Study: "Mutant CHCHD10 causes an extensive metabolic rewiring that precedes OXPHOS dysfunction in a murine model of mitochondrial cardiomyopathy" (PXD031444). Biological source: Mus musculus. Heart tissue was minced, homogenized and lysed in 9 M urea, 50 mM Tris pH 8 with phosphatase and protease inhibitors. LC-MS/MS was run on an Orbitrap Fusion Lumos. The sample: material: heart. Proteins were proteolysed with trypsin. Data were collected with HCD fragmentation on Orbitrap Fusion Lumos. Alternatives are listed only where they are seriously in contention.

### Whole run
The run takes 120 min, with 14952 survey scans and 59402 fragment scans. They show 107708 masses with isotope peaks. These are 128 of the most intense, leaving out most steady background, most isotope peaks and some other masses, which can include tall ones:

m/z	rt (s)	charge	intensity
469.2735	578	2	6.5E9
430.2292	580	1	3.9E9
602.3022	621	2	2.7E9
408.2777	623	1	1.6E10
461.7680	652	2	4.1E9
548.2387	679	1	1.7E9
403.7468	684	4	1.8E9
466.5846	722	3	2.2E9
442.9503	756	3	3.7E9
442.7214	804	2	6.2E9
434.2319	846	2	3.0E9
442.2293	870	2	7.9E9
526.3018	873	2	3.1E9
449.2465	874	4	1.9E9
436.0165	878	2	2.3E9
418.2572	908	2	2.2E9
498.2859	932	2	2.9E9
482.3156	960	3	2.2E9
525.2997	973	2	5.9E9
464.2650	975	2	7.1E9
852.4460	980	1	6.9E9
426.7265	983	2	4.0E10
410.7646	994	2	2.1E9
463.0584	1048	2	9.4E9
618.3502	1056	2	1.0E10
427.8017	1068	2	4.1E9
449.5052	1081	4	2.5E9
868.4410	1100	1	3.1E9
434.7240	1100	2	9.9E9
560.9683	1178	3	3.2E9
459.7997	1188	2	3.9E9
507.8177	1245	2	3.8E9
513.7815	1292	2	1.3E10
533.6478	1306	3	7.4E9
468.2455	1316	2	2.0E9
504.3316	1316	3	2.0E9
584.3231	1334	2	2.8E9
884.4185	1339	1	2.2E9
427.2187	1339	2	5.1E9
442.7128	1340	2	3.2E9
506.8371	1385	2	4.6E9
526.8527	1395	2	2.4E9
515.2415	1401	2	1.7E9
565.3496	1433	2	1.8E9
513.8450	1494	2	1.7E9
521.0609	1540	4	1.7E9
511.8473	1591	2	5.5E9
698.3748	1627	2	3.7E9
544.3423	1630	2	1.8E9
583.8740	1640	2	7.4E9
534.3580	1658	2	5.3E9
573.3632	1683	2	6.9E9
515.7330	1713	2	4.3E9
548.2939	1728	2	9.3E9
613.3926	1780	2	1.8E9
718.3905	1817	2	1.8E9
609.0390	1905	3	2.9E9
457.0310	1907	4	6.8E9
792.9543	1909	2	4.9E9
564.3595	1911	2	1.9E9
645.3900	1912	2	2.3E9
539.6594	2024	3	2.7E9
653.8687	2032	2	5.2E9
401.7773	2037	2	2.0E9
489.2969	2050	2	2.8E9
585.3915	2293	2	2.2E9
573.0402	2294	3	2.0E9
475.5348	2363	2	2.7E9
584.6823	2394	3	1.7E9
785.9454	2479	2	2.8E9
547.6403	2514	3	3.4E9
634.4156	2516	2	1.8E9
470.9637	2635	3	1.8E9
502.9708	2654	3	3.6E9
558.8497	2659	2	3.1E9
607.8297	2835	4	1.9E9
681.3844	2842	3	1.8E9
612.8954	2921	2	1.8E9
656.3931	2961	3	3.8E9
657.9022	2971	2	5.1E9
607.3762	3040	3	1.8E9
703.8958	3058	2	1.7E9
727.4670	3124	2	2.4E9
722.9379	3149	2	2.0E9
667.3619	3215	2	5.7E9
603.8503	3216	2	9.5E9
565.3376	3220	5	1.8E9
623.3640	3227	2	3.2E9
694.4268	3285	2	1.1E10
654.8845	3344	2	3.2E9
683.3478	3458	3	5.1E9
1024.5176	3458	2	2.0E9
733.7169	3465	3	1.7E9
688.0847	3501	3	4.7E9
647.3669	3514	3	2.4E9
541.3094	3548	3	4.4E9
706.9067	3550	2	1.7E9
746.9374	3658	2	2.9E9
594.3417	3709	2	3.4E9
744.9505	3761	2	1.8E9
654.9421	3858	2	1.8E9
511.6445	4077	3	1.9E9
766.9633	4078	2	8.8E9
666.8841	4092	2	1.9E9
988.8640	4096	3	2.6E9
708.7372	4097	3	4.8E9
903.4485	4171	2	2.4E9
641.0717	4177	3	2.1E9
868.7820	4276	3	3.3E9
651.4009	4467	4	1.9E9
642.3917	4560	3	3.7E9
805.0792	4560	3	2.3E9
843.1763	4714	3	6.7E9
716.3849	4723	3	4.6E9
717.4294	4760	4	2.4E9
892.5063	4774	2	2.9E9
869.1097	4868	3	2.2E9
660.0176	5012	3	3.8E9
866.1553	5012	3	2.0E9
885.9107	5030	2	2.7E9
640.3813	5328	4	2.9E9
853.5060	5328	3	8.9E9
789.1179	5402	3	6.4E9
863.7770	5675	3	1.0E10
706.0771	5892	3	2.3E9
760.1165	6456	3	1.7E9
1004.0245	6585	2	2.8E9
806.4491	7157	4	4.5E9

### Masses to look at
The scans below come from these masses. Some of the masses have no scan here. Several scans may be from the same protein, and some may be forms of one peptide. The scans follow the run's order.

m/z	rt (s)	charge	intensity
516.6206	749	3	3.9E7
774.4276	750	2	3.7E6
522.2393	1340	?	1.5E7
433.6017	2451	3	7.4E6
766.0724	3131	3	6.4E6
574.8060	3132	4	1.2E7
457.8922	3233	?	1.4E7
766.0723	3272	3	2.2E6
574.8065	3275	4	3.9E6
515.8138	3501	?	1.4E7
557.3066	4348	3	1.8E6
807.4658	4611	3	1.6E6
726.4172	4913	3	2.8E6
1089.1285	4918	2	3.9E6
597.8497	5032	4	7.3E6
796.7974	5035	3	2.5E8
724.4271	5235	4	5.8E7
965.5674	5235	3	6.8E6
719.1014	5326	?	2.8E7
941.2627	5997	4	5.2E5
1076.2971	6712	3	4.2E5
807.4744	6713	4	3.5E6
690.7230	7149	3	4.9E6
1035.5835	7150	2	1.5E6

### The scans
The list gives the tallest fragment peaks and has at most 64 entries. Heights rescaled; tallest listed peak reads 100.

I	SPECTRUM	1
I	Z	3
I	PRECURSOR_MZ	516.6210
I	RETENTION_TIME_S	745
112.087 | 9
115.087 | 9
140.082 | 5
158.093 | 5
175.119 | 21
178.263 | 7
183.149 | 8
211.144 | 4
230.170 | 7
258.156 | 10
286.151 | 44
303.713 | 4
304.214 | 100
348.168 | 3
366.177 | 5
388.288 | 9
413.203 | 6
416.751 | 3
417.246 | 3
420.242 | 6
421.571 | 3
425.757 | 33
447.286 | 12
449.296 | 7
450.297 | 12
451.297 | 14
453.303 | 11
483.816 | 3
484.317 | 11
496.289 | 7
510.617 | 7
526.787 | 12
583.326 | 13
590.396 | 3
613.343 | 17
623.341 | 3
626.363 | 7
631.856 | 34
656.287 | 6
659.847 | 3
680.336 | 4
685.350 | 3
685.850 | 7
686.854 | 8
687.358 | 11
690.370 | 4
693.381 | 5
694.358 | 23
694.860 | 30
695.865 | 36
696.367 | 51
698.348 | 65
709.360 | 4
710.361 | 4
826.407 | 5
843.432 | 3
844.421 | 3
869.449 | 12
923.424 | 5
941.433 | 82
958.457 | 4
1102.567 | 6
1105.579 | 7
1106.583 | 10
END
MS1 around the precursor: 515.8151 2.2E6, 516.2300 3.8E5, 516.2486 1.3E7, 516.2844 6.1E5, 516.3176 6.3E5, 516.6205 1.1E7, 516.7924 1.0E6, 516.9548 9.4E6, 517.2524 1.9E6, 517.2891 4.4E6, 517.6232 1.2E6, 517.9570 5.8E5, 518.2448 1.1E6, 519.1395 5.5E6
Assignments: 175.119 -> y(1) +R, 304.214 -> y(2) 2+ +K(tmtpro), 425.757 -> y(4) 2+ +QD, 526.787 -> y(6) 2+ +SD, 631.856 -> y(8) 2+ +PL, 421.571 -> y(8) 3+, 286.151 -> b(2) +(ac)-SR, 496.289 -> b(4) +PL, 583.326 -> b(5) +S, 698.348 -> b(6) +D, 826.407 -> b(7) +Q, 941.433 -> b(8) +D, 158.093 -> y(1)-NH3, 590.396 -> y(2)-NH3, 416.751 -> y(4)-H2O 2+, 417.246 -> y(4)-NH3 2+, 623.341 -> y(8)-NH3 2+, 366.177 -> b(3)-NH3, 680.336 -> b(6)-H2O, 923.424 -> b(8)-H2O, 258.156 -> a(2), 510.617 -> prec-H2O 3+, 183.149 -> PL-CO internal, 211.144 -> PL internal, 413.203 -> PLSD internal, 656.287 -> PLSDQD internal, 112.087 -> imm(R-NH3)
First choice: (ac)-SRPLSDQDK(tmtpro)R
ID confidence: 99%

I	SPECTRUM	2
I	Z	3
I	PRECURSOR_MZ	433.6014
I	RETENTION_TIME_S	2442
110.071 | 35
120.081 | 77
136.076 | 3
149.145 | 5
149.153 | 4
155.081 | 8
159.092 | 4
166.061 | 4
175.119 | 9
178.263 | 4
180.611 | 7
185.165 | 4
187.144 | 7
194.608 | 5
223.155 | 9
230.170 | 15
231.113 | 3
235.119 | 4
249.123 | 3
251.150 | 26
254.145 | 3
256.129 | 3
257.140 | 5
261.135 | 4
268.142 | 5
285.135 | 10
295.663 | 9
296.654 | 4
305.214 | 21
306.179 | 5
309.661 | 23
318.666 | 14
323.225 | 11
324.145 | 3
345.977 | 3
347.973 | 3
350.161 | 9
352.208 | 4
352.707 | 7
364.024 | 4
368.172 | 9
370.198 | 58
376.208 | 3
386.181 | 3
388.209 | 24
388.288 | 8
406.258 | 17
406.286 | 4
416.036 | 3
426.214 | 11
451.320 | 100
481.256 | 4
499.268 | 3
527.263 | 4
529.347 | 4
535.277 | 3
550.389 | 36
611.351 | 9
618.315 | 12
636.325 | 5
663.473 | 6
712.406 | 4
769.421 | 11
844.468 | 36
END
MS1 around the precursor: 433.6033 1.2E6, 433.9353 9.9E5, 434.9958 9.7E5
Assignments: 451.320 -> y(1) +K(tmtpro), 550.389 -> y(2) +V, 663.473 -> y(3) +L, 251.150 -> b(2) +HL, 388.209 -> b(3) +H, 194.608 -> b(3) 2+, 535.277 -> b(4) +F, 268.142 -> b(4) 2+, 636.325 -> b(5) +T, 318.666 -> b(5) 2+, 370.198 -> b(3)-H2O, 618.315 -> b(5)-H2O, 309.661 -> b(5)-H2O 2+, 223.155 -> a(2), 231.113 -> FT-H2O internal, 249.123 -> FT internal, 257.140 -> HF-CO internal, 285.135 -> HF internal, 368.172 -> HFT-H2O internal, 386.181 -> HFT internal, 499.268 -> LHFT internal, 110.071 -> imm(H), 120.081 -> imm(F), 305.214 -> whole tag
First choice: HLHFTLVK(tmtpro)
ID confidence: 99%

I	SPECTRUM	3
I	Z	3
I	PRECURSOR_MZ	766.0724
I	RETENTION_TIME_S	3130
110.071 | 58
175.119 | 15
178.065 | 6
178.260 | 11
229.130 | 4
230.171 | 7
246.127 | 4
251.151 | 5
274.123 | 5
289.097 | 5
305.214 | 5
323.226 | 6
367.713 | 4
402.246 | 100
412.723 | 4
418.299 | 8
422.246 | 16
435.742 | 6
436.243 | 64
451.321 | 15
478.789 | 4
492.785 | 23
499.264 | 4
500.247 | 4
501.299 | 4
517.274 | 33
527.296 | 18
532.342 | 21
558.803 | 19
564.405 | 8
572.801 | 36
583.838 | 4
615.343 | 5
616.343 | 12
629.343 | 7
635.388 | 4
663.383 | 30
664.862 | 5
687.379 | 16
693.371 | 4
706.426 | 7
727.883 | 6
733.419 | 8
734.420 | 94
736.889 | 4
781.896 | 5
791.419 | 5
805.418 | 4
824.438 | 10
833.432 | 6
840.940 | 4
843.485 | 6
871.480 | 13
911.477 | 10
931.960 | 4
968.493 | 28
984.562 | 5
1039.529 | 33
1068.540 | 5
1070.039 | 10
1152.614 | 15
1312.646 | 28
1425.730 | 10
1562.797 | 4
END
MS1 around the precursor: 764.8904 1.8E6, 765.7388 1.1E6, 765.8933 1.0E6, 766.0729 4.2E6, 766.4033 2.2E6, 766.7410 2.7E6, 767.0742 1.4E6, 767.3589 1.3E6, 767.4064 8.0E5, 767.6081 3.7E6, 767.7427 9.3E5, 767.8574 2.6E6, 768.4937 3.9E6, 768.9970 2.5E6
Assignments: 175.119 -> y(1) +R, 402.246 -> y(4) +GVA, 517.274 -> y(5) +N(deam), 616.343 -> y(6) +V, 687.379 -> y(7) +A, 824.438 -> y(8) +H, 412.723 -> y(8) 2+, 911.477 -> y(9) +S, 968.493 -> y(10) +G, 1039.529 -> y(11) +A, 1152.614 -> y(12) +I, 1312.646 -> y(13) +C(cam), 1425.730 -> y(14) +L, 1562.797 -> y(15) +H, 781.896 -> y(15) 2+, 418.299 -> b(1) +(tmtpro)-I, 532.342 -> b(2) +N, 663.383 -> b(3) +M, 734.420 -> b(4) +A, 871.480 -> b(5) +H, 436.243 -> b(5) 2+, 984.562 -> b(6) +L, 492.785 -> b(6) 2+, 572.801 -> b(7) 2+ +C(cam), 629.343 -> b(8) 2+ +I, 664.862 -> b(9) 2+ +A, 693.371 -> b(10) 2+ +G, 736.889 -> b(11) 2+ +S, 805.418 -> b(12) 2+ +H, 840.940 -> b(13) 2+ +A, 229.130 -> y(2)-NH3, 500.247 -> y(5)-NH3, 727.883 -> b(11)-H2O 2+, 635.388 -> a(3), 706.426 -> a(4), 843.485 -> a(5), 246.127 -> LC(cam)-CO internal, 251.151 -> HL internal, 274.123 -> LC(cam) internal, 110.071 -> imm(H), 305.214 -> whole tag
First choice: (tmtpro)-INMAHLC(cam)IAGSHAVN(deam)GVAR
ID confidence: 99%

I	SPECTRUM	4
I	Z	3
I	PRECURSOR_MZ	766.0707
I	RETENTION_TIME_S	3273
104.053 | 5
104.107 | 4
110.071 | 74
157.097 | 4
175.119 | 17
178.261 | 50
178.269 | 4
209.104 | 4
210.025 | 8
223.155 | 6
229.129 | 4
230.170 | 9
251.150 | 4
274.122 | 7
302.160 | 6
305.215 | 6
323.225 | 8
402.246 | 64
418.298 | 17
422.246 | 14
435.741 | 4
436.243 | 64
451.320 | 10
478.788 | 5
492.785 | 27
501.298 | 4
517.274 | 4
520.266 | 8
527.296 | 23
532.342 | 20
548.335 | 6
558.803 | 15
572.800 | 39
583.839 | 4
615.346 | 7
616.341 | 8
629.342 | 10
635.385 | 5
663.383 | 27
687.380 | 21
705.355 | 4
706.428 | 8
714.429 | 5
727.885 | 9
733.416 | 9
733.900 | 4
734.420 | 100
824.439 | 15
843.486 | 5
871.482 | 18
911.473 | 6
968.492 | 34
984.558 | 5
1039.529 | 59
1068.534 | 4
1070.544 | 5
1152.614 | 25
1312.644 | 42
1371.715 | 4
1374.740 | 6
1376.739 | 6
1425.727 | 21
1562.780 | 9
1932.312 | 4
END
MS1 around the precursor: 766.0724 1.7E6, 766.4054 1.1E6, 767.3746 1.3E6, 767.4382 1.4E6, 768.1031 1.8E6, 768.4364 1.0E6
Same precursor as scan 3, but 2 min later. The peaks in common include that scan's y(8), y(9), y(10), y(11), y(12), y(13), y(14) and y(15).
Assignments: 175.119 -> y(1) +R, 402.246 -> y(4) +GVA, 517.274 -> y(5) +N(deam), 616.341 -> y(6) +V, 687.380 -> y(7) +A, 824.439 -> y(8) +H, 911.473 -> y(9) +S, 968.492 -> y(10) +G, 1039.529 -> y(11) +A, 520.266 -> y(11) 2+, 1152.614 -> y(12) +I, 1312.644 -> y(13) +C(cam), 1425.727 -> y(14) +L, 1562.780 -> y(15) +H, 418.298 -> b(1) +(tmtpro)-I, 532.342 -> b(2) +N, 663.383 -> b(3) +M, 734.420 -> b(4) +A, 871.482 -> b(5) +H, 436.243 -> b(5) 2+, 984.558 -> b(6) +L, 492.785 -> b(6) 2+, 572.800 -> b(7) 2+ +C(cam), 629.342 -> b(8) 2+ +I, 229.129 -> y(2)-NH3, 727.885 -> b(11)-H2O 2+, 635.385 -> a(3), 706.428 -> a(4), 843.486 -> a(5), 157.097 -> GV internal, 209.104 -> AH internal, 223.155 -> HL-CO internal, 251.150 -> HL internal, 274.122 -> LC(cam) internal, 104.053 -> imm(M), 110.071 -> imm(H), 305.215 -> whole tag
First choice: (tmtpro)-INMAHLC(cam)IAGSHAVN(deam)GVAR
ID confidence: 99%

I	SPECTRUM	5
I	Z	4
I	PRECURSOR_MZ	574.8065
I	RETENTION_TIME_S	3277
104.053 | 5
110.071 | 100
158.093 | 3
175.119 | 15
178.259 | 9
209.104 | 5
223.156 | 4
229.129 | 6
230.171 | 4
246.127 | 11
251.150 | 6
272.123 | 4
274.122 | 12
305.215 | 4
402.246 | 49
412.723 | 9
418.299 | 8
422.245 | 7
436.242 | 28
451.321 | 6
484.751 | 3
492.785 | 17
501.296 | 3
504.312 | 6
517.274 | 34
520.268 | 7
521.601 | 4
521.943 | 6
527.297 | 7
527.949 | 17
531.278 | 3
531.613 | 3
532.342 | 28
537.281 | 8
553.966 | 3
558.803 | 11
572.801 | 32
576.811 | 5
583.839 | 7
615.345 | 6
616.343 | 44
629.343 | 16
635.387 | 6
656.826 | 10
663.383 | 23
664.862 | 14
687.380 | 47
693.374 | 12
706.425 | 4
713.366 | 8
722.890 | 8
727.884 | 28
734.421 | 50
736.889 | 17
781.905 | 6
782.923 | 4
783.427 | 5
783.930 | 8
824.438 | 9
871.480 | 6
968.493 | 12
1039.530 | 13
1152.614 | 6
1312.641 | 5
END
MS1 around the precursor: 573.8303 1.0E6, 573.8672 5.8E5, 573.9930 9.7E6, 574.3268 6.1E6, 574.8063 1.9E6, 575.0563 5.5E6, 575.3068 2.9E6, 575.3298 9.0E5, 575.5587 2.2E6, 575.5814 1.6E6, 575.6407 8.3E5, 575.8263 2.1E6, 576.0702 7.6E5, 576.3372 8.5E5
Same neutral mass as scan 3, in a different charge state, but 2 min later. The peaks in common include scan 3's y(7), y(8), y(8) 2+, y(10), y(11), y(12), y(13) and y(15) 2+.
Assignments: 175.119 -> y(1) +R, 402.246 -> y(4) +GVA, 517.274 -> y(5) +N(deam), 616.343 -> y(6) +V, 687.380 -> y(7) +A, 824.438 -> y(8) +H, 412.723 -> y(8) 2+, 968.493 -> y(10) +GS, 484.751 -> y(10) 2+, 1039.530 -> y(11) +A, 520.268 -> y(11) 2+, 1152.614 -> y(12) +I, 576.811 -> y(12) 2+, 1312.641 -> y(13) +C(cam), 656.826 -> y(13) 2+, 713.366 -> y(14) 2+ +L, 781.905 -> y(15) 2+ +H, 521.601 -> y(15) 3+, 418.299 -> b(1) +(tmtpro)-I, 532.342 -> b(2) +N, 663.383 -> b(3) +M, 734.421 -> b(4) +A, 871.480 -> b(5) +H, 436.242 -> b(5) 2+, 492.785 -> b(6) 2+ +L, 572.801 -> b(7) 2+ +C(cam), 629.343 -> b(8) 2+ +I, 664.862 -> b(9) 2+ +A, 693.374 -> b(10) 2+ +G, 736.889 -> b(11) 2+ +S, 537.281 -> b(12) 3+ +H, 158.093 -> y(1)-NH3, 229.129 -> y(2)-NH3, 727.884 -> b(11)-H2O 2+, 635.387 -> a(3), 706.425 -> a(4), 209.104 -> AH internal, 223.156 -> HL-CO internal, 246.127 -> LC(cam)-CO internal, 251.150 -> HL internal, 272.123 -> VN(deam)G internal, 274.122 -> LC(cam) internal, 104.053 -> imm(M), 110.071 -> imm(H), 305.215 -> whole tag
First choice: (tmtpro)-INMAHLC(cam)IAGSHAVN(deam)GVAR
ID confidence: 99%

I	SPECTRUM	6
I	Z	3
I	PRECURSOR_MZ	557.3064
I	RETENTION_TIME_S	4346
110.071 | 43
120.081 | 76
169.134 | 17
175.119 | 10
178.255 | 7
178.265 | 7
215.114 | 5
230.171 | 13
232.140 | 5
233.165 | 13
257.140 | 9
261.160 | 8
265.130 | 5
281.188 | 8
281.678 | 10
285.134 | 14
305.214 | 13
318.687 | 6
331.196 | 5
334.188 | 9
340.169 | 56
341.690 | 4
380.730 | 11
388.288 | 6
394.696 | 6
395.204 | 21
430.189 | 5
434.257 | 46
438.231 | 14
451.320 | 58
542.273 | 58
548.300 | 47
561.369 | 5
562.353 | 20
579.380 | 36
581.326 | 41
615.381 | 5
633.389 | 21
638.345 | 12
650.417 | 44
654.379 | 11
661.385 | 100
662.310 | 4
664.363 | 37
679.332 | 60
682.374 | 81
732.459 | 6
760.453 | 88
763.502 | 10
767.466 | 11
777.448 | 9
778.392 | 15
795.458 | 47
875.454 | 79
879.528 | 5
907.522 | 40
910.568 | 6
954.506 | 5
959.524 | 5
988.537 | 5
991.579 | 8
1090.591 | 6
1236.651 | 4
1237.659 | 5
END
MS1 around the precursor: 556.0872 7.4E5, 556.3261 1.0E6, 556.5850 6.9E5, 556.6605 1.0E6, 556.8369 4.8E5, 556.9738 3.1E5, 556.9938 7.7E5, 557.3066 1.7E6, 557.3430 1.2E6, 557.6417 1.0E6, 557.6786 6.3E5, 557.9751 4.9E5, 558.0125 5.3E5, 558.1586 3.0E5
Assignments: 175.119 -> y(1) +R, 232.140 -> y(2) +G, 395.204 -> y(3) +Y, 542.273 -> y(4) +F, 679.332 -> y(5) +H, 340.169 -> y(5) 2+, 778.392 -> y(6) +V, 875.454 -> y(7) +P, 438.231 -> y(7) 2+, 988.537 -> y(8) +L, 1236.651 -> y(10) +FT, 434.257 -> b(1) +(tmtpro)-E, 581.326 -> b(2) +F, 682.374 -> b(3) +T, 795.458 -> b(4) +L, 991.579 -> b(6) +PV, 215.114 -> y(2)-NH3, 662.310 -> y(5)-NH3, 664.363 -> b(3)-H2O, 777.448 -> b(4)-H2O, 654.379 -> a(3), 767.466 -> a(4), 257.140 -> HF-CO internal, 285.134 -> HF internal, 334.188 -> PVH internal, 110.071 -> imm(H), 120.081 -> imm(F), 305.214 -> whole tag, 1237.659 -> y(10) M+1
First choice: (tmtpro)-EFTLPVHFYGR
ID confidence: 99%

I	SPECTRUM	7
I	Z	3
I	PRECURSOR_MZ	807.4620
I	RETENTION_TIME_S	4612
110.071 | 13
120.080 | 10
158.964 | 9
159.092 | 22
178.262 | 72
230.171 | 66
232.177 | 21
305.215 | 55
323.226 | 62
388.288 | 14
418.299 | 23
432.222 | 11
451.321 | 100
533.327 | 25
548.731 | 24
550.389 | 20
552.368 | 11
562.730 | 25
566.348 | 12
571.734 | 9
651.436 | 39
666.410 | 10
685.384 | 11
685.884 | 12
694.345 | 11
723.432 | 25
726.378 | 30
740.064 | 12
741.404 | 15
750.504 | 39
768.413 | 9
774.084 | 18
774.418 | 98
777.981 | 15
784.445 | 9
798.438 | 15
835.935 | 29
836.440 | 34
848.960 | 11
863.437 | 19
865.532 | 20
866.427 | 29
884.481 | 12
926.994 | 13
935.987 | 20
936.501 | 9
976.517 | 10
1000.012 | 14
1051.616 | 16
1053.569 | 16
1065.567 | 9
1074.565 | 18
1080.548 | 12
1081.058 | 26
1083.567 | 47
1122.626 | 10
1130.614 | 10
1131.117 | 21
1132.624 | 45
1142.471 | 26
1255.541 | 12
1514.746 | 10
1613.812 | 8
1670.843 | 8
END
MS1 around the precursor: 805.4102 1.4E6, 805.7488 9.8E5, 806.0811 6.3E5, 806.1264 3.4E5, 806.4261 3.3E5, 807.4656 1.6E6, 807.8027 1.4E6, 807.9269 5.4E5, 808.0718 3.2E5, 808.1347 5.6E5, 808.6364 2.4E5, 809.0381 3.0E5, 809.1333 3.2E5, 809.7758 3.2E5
Assignments: 451.321 -> y(1) +K(tmtpro), 550.389 -> y(2) +V, 651.436 -> y(3) +T, 750.504 -> y(4) +V, 865.532 -> y(5) +D, 1051.616 -> y(6) +W, 777.981 -> y(8) 2+ +K(tmtpro)A, 418.299 -> b(1) +(tmtpro)-L, 533.327 -> b(2) +D, 866.427 -> b(4) +W(diox)D, 685.384 -> b(6) 2+ +K(tmtpro)A, 1670.843 -> b(8) +WD, 835.935 -> b(8) 2+, 935.987 -> b(10) 2+ +VT, 926.994 -> b(10)-H2O 2+, 976.517 -> b(11)-H2O 2+, 159.092 -> imm(W), 305.215 -> whole tag, 685.884 -> b(6) 2+ M+1, 836.440 -> b(8) 2+ M+1
First choice: (tmtpro)-LDW(diox)DK(tmtpro)AWDVTVK(tmtpro)
ID confidence: 90%

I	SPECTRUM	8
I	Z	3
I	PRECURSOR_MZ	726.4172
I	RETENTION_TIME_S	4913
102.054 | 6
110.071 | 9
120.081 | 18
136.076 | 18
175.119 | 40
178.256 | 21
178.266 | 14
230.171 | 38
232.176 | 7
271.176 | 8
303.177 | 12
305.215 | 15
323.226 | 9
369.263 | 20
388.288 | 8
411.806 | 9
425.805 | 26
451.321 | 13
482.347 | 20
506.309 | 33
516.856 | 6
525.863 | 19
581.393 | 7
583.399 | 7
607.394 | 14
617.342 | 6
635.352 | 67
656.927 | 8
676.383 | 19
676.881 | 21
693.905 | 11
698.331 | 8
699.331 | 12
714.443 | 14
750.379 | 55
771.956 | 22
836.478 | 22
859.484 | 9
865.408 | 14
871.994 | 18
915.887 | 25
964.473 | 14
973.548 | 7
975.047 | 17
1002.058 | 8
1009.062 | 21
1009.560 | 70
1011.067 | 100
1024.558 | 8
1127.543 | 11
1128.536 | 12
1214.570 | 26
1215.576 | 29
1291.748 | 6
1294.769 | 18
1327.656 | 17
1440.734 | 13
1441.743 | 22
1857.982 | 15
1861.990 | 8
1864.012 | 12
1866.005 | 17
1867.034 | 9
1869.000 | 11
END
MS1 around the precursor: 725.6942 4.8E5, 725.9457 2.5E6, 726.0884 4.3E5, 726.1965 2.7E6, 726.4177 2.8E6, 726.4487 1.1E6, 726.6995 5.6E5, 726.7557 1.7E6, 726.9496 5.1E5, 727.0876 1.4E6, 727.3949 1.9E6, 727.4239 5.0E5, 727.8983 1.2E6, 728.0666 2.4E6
Assignments: 175.119 -> y(1) +R, 506.309 -> y(4) +AFI, 635.352 -> y(5) +E, 750.379 -> y(6) +D, 865.408 -> y(7) +D, 964.473 -> y(8) +V, 1127.543 -> y(9) +Y, 1214.570 -> y(10) +S, 1327.656 -> y(11) +L, 1440.734 -> y(12) +L, 369.263 -> b(1) 2+ +(tmtpro)-K(tmtpro), 425.805 -> b(2) 2+ +L, 482.347 -> b(3) 2+ +L, 525.863 -> b(4) 2+ +S, 607.394 -> b(5) 2+ +Y, 656.927 -> b(6) 2+ +V, 714.443 -> b(7) 2+ +D, 771.956 -> b(8) 2+ +D, 836.478 -> b(9) 2+ +E, 871.994 -> b(10) 2+ +A, 271.176 -> y(2)-NH3, 617.342 -> y(5)-H2O, 516.856 -> b(4)-H2O 2+, 102.054 -> imm(E), 120.081 -> imm(F), 136.076 -> imm(Y), 305.215 -> whole tag, 1215.576 -> y(10) M+1
First choice: (tmtpro)-K(tmtpro)LLSYVDDEAFIR
ID confidence: 90%

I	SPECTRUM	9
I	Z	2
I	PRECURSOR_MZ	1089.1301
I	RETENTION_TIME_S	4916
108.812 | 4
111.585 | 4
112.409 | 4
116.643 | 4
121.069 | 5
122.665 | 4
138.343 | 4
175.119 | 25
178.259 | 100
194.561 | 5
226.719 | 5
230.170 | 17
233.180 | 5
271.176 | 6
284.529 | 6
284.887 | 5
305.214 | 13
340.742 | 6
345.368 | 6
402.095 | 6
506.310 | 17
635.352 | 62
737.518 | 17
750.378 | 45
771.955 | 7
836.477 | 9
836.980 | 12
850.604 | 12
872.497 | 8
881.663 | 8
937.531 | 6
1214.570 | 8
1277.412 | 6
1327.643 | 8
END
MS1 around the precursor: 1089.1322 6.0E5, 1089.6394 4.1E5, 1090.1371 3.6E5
The same neutral mass as scan 8, in a different charge state and at about the same time. Shared peaks include scan 8's b(8) 2+, b(9) 2+, y(1), y(4), y(5), y(6), y(10) and y(11).
Assignments: 175.119 -> y(1) +R, 506.310 -> y(4) +AFI, 635.352 -> y(5) +E, 750.378 -> y(6) +D, 1214.570 -> y(10), 1327.643 -> y(11) +L, 737.518 -> b(1) +(tmtpro)-K(tmtpro), 850.604 -> b(2) +L, 771.955 -> b(8) 2+, 836.477 -> b(9) 2+ +E, 271.176 -> y(2)-NH3, 305.214 -> whole tag, 836.980 -> b(9) 2+ M+1
First choice: (tmtpro)-K(tmtpro)LLSYVDDEAFIR
ID confidence: 99%

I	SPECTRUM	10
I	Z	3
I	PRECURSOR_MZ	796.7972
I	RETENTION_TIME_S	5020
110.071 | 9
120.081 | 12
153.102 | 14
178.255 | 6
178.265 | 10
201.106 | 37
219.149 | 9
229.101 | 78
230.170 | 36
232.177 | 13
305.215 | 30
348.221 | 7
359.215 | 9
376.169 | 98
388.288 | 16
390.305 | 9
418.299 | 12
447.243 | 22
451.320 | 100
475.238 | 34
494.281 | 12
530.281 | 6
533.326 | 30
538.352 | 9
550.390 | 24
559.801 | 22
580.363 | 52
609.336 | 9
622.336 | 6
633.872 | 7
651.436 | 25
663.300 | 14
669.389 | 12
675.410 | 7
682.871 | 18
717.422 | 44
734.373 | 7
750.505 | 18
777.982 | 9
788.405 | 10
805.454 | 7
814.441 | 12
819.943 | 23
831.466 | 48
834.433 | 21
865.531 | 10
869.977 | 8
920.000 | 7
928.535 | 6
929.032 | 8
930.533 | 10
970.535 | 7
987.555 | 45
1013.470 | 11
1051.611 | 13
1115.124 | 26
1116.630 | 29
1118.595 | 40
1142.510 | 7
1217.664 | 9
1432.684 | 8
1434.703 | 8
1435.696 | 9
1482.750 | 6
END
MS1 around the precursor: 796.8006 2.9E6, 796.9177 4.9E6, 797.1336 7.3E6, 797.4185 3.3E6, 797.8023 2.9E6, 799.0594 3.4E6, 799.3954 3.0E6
Against scan 7, the neutral mass is about 31.99 Da lighter. Recurring here: scan 7's b(2), y(1), y(2), y(3), y(4), y(5), y(6) and y(8) 2+. Moved by the same mass, divided by the ion's charge: scan 7's b(4) to 834.433, b(6) 2+ to 669.389, b(8) 2+ to 819.943, b(10) 2+ to 920.000.
Assignments: 451.320 -> y(1) +K(tmtpro), 550.390 -> y(2) +V, 651.436 -> y(3) +T, 750.505 -> y(4) +V, 865.531 -> y(5) +D, 1051.611 -> y(6) +W, 777.982 -> y(8) 2+ +K(tmtpro)A, 928.535 -> y(10) 2+ +WD, 418.299 -> b(1) +(tmtpro)-L, 533.326 -> b(2) +D, 834.433 -> b(4) +WD, 633.872 -> b(5) 2+ +K(tmtpro), 669.389 -> b(6) 2+ +A, 819.943 -> b(8) 2+ +WD, 920.000 -> b(10) 2+ +VT, 390.305 -> a(1), 805.454 -> WDK(tmtpro)A internal, 305.215 -> whole tag, 929.032 -> y(10) 2+ M+1
First choice: (tmtpro)-LDWDK(tmtpro)AWDVTVK(tmtpro)
ID confidence: 99%

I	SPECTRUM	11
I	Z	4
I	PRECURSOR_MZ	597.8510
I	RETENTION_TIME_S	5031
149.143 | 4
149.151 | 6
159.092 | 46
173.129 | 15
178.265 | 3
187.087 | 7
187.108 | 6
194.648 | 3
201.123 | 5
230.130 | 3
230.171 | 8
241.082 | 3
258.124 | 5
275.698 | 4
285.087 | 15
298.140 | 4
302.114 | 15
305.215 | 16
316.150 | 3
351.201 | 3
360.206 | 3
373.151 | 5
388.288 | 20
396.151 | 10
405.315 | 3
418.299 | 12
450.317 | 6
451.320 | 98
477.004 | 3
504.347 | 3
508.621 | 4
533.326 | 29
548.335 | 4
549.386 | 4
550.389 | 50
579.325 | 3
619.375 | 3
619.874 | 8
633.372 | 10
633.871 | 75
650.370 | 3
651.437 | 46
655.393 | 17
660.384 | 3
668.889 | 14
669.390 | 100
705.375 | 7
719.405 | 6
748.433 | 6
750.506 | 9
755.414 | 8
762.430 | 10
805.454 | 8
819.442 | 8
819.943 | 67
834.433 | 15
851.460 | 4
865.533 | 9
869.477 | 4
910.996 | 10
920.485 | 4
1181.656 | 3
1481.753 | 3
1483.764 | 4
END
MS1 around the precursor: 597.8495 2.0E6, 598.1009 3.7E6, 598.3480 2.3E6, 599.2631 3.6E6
Same neutral mass as scan 10, at another charge and at about the same time. The peaks in common include scan 10's b(5) 2+, b(6) 2+, b(8) 2+, y(1), y(2), y(3), y(4) and y(5).
Assignments: 451.320 -> y(1) +K(tmtpro), 550.389 -> y(2) +V, 275.698 -> y(2) 2+, 651.437 -> y(3) +T, 750.506 -> y(4) +V, 865.533 -> y(5) +D, 418.299 -> b(1) +(tmtpro)-L, 533.326 -> b(2) +D, 719.405 -> b(3) +W, 834.433 -> b(4) +D, 633.871 -> b(5) 2+ +K(tmtpro), 669.390 -> b(6) 2+ +A, 762.430 -> b(7) 2+ +W, 819.943 -> b(8) 2+ +D, 869.477 -> b(9) 2+ +V, 660.384 -> b(6)-H2O 2+, 910.996 -> b(10)-H2O 2+, 173.129 -> VT-CO internal, 201.123 -> VT internal, 230.130 -> AW-CO internal, 258.124 -> AW internal, 298.140 -> DVT-H2O internal, 302.114 -> DW internal, 316.150 -> DVT internal, 373.151 -> AWD internal, 504.347 -> K(tmtpro)A internal, 548.335 -> DK(tmtpro) internal, 619.375 -> DK(tmtpro)A internal, 805.454 -> WDK(tmtpro)A internal, 159.092 -> imm(W), 305.215 -> whole tag
First choice: (tmtpro)-LDWDK(tmtpro)AWDVTVK(tmtpro)
ID confidence: 99%

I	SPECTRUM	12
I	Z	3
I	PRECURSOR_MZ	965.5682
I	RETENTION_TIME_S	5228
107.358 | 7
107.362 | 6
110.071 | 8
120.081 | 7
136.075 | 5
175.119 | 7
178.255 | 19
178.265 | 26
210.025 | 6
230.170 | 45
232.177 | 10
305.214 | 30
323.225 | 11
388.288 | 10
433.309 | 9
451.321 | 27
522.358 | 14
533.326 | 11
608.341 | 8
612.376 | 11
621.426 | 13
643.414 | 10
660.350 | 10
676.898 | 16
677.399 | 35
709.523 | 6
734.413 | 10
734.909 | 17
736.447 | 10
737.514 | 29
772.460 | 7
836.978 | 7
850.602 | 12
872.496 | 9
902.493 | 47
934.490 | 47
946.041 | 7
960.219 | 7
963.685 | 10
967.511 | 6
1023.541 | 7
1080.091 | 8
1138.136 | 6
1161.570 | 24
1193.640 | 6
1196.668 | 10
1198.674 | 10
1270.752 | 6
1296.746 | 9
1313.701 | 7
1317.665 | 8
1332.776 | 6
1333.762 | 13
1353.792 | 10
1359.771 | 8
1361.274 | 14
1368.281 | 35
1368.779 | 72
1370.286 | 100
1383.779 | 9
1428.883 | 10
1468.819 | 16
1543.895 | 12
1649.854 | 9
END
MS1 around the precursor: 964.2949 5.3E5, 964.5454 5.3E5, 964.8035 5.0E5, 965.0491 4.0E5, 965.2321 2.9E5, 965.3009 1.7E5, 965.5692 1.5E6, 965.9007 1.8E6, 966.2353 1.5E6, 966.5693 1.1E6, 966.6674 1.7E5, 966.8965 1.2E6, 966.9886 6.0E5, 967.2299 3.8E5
Assignments: 451.321 -> y(1) +K(tmtpro), 522.358 -> y(2) +A, 621.426 -> y(3) +V, 736.447 -> y(4) +D, 612.376 -> y(8) 2+, 676.898 -> y(9) 2+ +E, 734.413 -> y(10) 2+ +D, 737.514 -> b(1) +(tmtpro)-K(tmtpro), 850.602 -> b(2) +L, 963.685 -> b(3) +L, 433.309 -> y(1)-H2O, 709.523 -> a(1), 120.081 -> imm(F), 136.075 -> imm(Y), 305.214 -> whole tag, 734.909 -> y(10) 2+ M+1
First choice: (tmtpro)-K(tmtpro)LLSYVDDEAFIRDVAK(tmtpro)
ID confidence: 99%

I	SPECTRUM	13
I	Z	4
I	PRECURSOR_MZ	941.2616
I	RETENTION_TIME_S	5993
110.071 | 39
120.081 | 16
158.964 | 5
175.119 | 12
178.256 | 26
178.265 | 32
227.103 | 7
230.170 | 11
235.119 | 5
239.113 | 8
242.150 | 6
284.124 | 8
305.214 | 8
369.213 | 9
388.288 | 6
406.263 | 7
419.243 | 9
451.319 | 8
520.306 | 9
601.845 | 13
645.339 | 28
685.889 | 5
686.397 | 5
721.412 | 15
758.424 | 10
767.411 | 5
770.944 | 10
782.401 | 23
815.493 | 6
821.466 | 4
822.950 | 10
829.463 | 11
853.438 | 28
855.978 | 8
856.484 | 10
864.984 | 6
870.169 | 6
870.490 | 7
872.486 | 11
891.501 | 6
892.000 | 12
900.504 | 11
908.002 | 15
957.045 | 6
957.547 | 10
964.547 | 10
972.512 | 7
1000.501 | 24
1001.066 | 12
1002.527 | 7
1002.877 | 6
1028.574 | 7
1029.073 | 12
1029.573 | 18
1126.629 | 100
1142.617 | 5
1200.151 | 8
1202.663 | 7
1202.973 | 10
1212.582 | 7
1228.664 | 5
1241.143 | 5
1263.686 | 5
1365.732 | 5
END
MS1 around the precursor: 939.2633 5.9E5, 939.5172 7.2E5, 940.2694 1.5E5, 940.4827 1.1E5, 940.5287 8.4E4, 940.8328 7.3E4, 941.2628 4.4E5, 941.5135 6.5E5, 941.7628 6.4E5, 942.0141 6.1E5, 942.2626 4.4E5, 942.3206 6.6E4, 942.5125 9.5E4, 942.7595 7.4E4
Assignments: 175.119 -> y(1) +R, 419.243 -> y(3) +LM, 645.339 -> y(5) +PE, 758.424 -> y(6) +I, 829.463 -> y(7) +A, 1029.573 -> y(9) +SL, 1126.629 -> y(10) +P, 1263.686 -> y(11) +H, 406.263 -> b(1) +(tmtpro)-T, 520.306 -> b(2) +N, 782.401 -> b(4) +FD, 853.438 -> b(5) +A, 1000.501 -> b(6) +F, 1212.582 -> b(8) +PD, 822.950 -> b(9) 2+ +K(tmtpro), 872.486 -> b(10) 2+ +V, 908.002 -> b(11) 2+ +A, 964.547 -> b(12) 2+ +I, 1028.574 -> b(13) 2+ +Q, 972.512 -> a(6), 227.103 -> PE internal, 235.119 -> HP internal, 239.113 -> TH internal, 242.150 -> IQ internal, 369.213 -> PSLA internal, 815.493 -> PDK(tmtpro)VA internal, 110.071 -> imm(H), 120.081 -> imm(F), 305.214 -> whole tag, 1029.073 -> b(13) 2+ M+1
First choice: (tmtpro)-TNFDAFPDK(tmtpro)VAIQLNDTHPSLAIPELMR
ID confidence: 99%

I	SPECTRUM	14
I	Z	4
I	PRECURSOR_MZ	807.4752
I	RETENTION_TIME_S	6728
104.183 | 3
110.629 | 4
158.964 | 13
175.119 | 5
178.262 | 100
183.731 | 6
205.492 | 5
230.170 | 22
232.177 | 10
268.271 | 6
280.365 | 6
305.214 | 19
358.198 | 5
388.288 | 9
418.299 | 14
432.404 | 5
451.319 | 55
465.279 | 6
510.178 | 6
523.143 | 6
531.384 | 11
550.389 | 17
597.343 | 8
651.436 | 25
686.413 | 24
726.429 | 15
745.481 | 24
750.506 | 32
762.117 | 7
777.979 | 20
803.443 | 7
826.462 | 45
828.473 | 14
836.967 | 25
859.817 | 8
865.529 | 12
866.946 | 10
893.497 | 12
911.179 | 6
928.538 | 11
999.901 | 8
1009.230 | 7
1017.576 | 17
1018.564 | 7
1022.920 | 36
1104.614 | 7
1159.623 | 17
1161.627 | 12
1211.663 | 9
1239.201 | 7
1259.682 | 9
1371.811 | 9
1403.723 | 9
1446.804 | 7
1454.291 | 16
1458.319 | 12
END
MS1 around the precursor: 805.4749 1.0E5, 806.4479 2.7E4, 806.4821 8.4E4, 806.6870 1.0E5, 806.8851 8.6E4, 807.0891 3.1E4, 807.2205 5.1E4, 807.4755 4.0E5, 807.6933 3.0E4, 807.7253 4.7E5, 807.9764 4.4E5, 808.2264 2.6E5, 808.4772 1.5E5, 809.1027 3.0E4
Compared with scan 11, the neutral mass is about 838.50 Da heavier. Recurring here: scan 11's b(1), y(1), y(2), y(3), y(4) and y(5). Moved by the same mass, divided by the ion's charge: that scan's b(2) to 1371.811 (b(9) here), b(8) 2+ to 1239.201 (b(15) 2+ here).
Assignments: 451.319 -> y(1) +K(tmtpro), 550.389 -> y(2) +V, 651.436 -> y(3) +T, 750.506 -> y(4) +V, 865.529 -> y(5) +D, 777.979 -> y(8) 2+ +K(tmtpro)AW, 928.538 -> y(10) 2+ +WD, 418.299 -> b(1) +(tmtpro)-I, 531.384 -> b(2) +L, 745.481 -> b(4) +VD, 1371.811 -> b(9), 686.413 -> b(9) 2+, 836.967 -> b(11) 2+ +WD, 1239.201 -> b(15) 2+, 826.462 -> b(15) 3+, 305.214 -> whole tag
First choice: (tmtpro)-ILVDLERLDWDK(tmtpro)AWDVTVK(tmtpro)
ID confidence: 99%

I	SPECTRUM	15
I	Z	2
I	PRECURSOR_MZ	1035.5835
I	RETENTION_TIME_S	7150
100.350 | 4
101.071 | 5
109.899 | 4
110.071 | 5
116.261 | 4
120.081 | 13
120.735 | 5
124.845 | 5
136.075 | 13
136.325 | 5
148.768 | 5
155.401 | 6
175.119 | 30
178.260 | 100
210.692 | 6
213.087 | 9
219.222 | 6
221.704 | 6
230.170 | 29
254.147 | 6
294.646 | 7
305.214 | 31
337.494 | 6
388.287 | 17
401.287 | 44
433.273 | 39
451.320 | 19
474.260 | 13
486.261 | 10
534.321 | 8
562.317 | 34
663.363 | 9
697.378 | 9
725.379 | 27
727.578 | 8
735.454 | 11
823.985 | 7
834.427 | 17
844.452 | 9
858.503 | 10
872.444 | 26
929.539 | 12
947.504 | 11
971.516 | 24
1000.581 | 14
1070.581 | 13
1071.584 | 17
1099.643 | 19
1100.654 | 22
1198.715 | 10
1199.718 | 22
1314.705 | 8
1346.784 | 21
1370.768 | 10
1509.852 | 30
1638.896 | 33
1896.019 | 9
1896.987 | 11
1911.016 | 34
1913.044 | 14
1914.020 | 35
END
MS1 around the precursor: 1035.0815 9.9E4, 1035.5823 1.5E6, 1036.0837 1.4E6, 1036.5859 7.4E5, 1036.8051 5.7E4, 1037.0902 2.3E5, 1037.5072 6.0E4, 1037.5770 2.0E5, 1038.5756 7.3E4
Assignments: 175.119 -> y(1) +R, 401.287 -> y(3) +II, 858.503 -> y(7), 929.539 -> y(8) +A, 1000.581 -> y(9) +A, 1099.643 -> y(10) +V, 1198.715 -> y(11) +V, 433.273 -> b(1) +(tmtpro)-Q, 562.317 -> b(2) +E, 725.379 -> b(3) +Y, 872.444 -> b(4) +F, 971.516 -> b(5) +V, 1070.581 -> b(6) +V, 1896.019 -> b(14), 534.321 -> a(2), 697.378 -> a(3), 844.452 -> a(4), 101.071 -> imm(Q), 120.081 -> imm(F), 136.075 -> imm(Y), 305.214 -> whole tag, 1071.584 -> b(6) M+1, 1100.654 -> y(10) M+1
First choice: (tmtpro)-QEYFVVAATLQDIIR
ID confidence: 99%

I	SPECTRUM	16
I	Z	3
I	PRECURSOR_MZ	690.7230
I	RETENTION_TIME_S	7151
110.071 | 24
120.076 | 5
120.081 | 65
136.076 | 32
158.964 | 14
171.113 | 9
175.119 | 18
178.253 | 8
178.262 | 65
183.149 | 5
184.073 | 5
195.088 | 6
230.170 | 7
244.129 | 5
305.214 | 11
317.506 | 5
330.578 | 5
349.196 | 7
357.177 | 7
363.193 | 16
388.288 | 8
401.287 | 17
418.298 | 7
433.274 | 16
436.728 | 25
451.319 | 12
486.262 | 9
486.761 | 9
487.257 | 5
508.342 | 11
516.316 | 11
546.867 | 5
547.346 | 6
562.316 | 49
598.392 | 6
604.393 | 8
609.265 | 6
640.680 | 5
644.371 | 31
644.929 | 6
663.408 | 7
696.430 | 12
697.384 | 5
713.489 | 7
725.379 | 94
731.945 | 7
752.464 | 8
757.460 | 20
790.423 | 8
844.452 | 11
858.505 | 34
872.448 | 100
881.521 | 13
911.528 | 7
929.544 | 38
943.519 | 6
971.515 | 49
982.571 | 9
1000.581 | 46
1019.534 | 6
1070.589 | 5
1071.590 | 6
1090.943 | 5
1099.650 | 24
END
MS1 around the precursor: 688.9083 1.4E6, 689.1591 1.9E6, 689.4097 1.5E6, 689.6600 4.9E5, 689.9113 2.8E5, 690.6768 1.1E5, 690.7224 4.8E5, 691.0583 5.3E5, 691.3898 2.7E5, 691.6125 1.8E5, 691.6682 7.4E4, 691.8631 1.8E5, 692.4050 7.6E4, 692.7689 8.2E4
Same neutral mass as scan 15, at another charge and at about the same time. Recurring here: scan 15's b(5), b(6), y(1), y(3), y(7), y(8), y(9) and y(10).
Assignments: 175.119 -> y(1) +R, 401.287 -> y(3) +II, 516.316 -> y(4) +D, 644.371 -> y(5) +Q, 757.460 -> y(6) +L, 858.505 -> y(7) +T, 929.544 -> y(8) +A, 1000.581 -> y(9) +A, 1099.650 -> y(10) +V, 433.274 -> b(1) +(tmtpro)-Q, 562.316 -> b(2) +E, 725.379 -> b(3) +Y, 872.448 -> b(4) +F, 971.515 -> b(5) +V, 1070.589 -> b(6) +V, 911.528 -> y(8)-H2O, 982.571 -> y(9)-H2O, 697.384 -> a(3), 844.452 -> a(4), 943.519 -> a(5), 171.113 -> VA internal, 244.129 -> AAT internal, 357.177 -> LQD internal, 120.081 -> imm(F), 136.076 -> imm(Y), 305.214 -> whole tag, 1071.590 -> b(6) M+1
First choice: (tmtpro)-QEYFVVAATLQDIIR
ID confidence: 99%

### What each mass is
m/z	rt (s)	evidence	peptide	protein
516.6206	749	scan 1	(ac)-SRPLSDQDK(tmtpro)R	Pygm
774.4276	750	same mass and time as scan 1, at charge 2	(ac)-SRPLSDQDK(tmtpro)R	Pygm
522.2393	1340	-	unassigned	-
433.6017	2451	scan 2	HLHFTLVK(tmtpro)	Pygm (or a close relative)
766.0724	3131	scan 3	(tmtpro)-INMAHLC(cam)IAGSHAVN(deam)GVAR	Pygm
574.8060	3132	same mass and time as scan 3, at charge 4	(tmtpro)-INMAHLC(cam)IAGSHAVN(deam)GVAR	Pygm
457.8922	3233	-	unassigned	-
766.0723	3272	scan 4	(tmtpro)-INMAHLC(cam)IAGSHAVN(deam)GVAR	Pygm
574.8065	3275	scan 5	(tmtpro)-INMAHLC(cam)IAGSHAVN(deam)GVAR	Pygm
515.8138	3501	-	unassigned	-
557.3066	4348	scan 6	(tmtpro)-EFTLPVHFYGR	Pygm
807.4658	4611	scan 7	(tmtpro)-LDW(diox)DK(tmtpro)AWDVTVK(tmtpro)	Pygm
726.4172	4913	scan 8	(tmtpro)-K(tmtpro)LLSYVDDEAFIR	Pygm
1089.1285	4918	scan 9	(tmtpro)-K(tmtpro)LLSYVDDEAFIR	Pygm
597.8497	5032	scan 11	(tmtpro)-LDWDK(tmtpro)AWDVTVK(tmtpro)	Pygm
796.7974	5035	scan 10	(tmtpro)-LDWDK(tmtpro)AWDVTVK(tmtpro)	Pygm
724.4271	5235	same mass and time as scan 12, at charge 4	(tmtpro)-K(tmtpro)LLSYVDDEAFIRDVAK(tmtpro)	Pygm
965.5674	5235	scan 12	(tmtpro)-K(tmtpro)LLSYVDDEAFIRDVAK(tmtpro)	Pygm
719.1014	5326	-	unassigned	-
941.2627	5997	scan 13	(tmtpro)-TNFDAFPDK(tmtpro)VAIQLNDTHPSLAIPELMR	Pygm
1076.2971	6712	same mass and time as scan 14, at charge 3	(tmtpro)-ILVDLERLDWDK(tmtpro)AWDVTVK(tmtpro)	Pygm
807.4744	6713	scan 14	(tmtpro)-ILVDLERLDWDK(tmtpro)AWDVTVK(tmtpro)	Pygm
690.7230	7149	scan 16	(tmtpro)-QEYFVVAATLQDIIR	Pygm (or a close relative)
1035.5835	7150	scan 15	(tmtpro)-QEYFVVAATLQDIIR	Pygm (or a close relative)

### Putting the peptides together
- Scans 1, 2, 3, 4, 5, 6, 7, 8, 9, 10, 11, 12, 13, 14, 15 and 16: 10 peptides of Glycogen phosphorylase, muscle form (Pygm, Q9WUB3). These scans cover residues 2-11, 35-42, 196-206, 296-310, 325-371, 440-458 and 521-537 of its 842 residues. 2 of the peptides could also come from a close relative.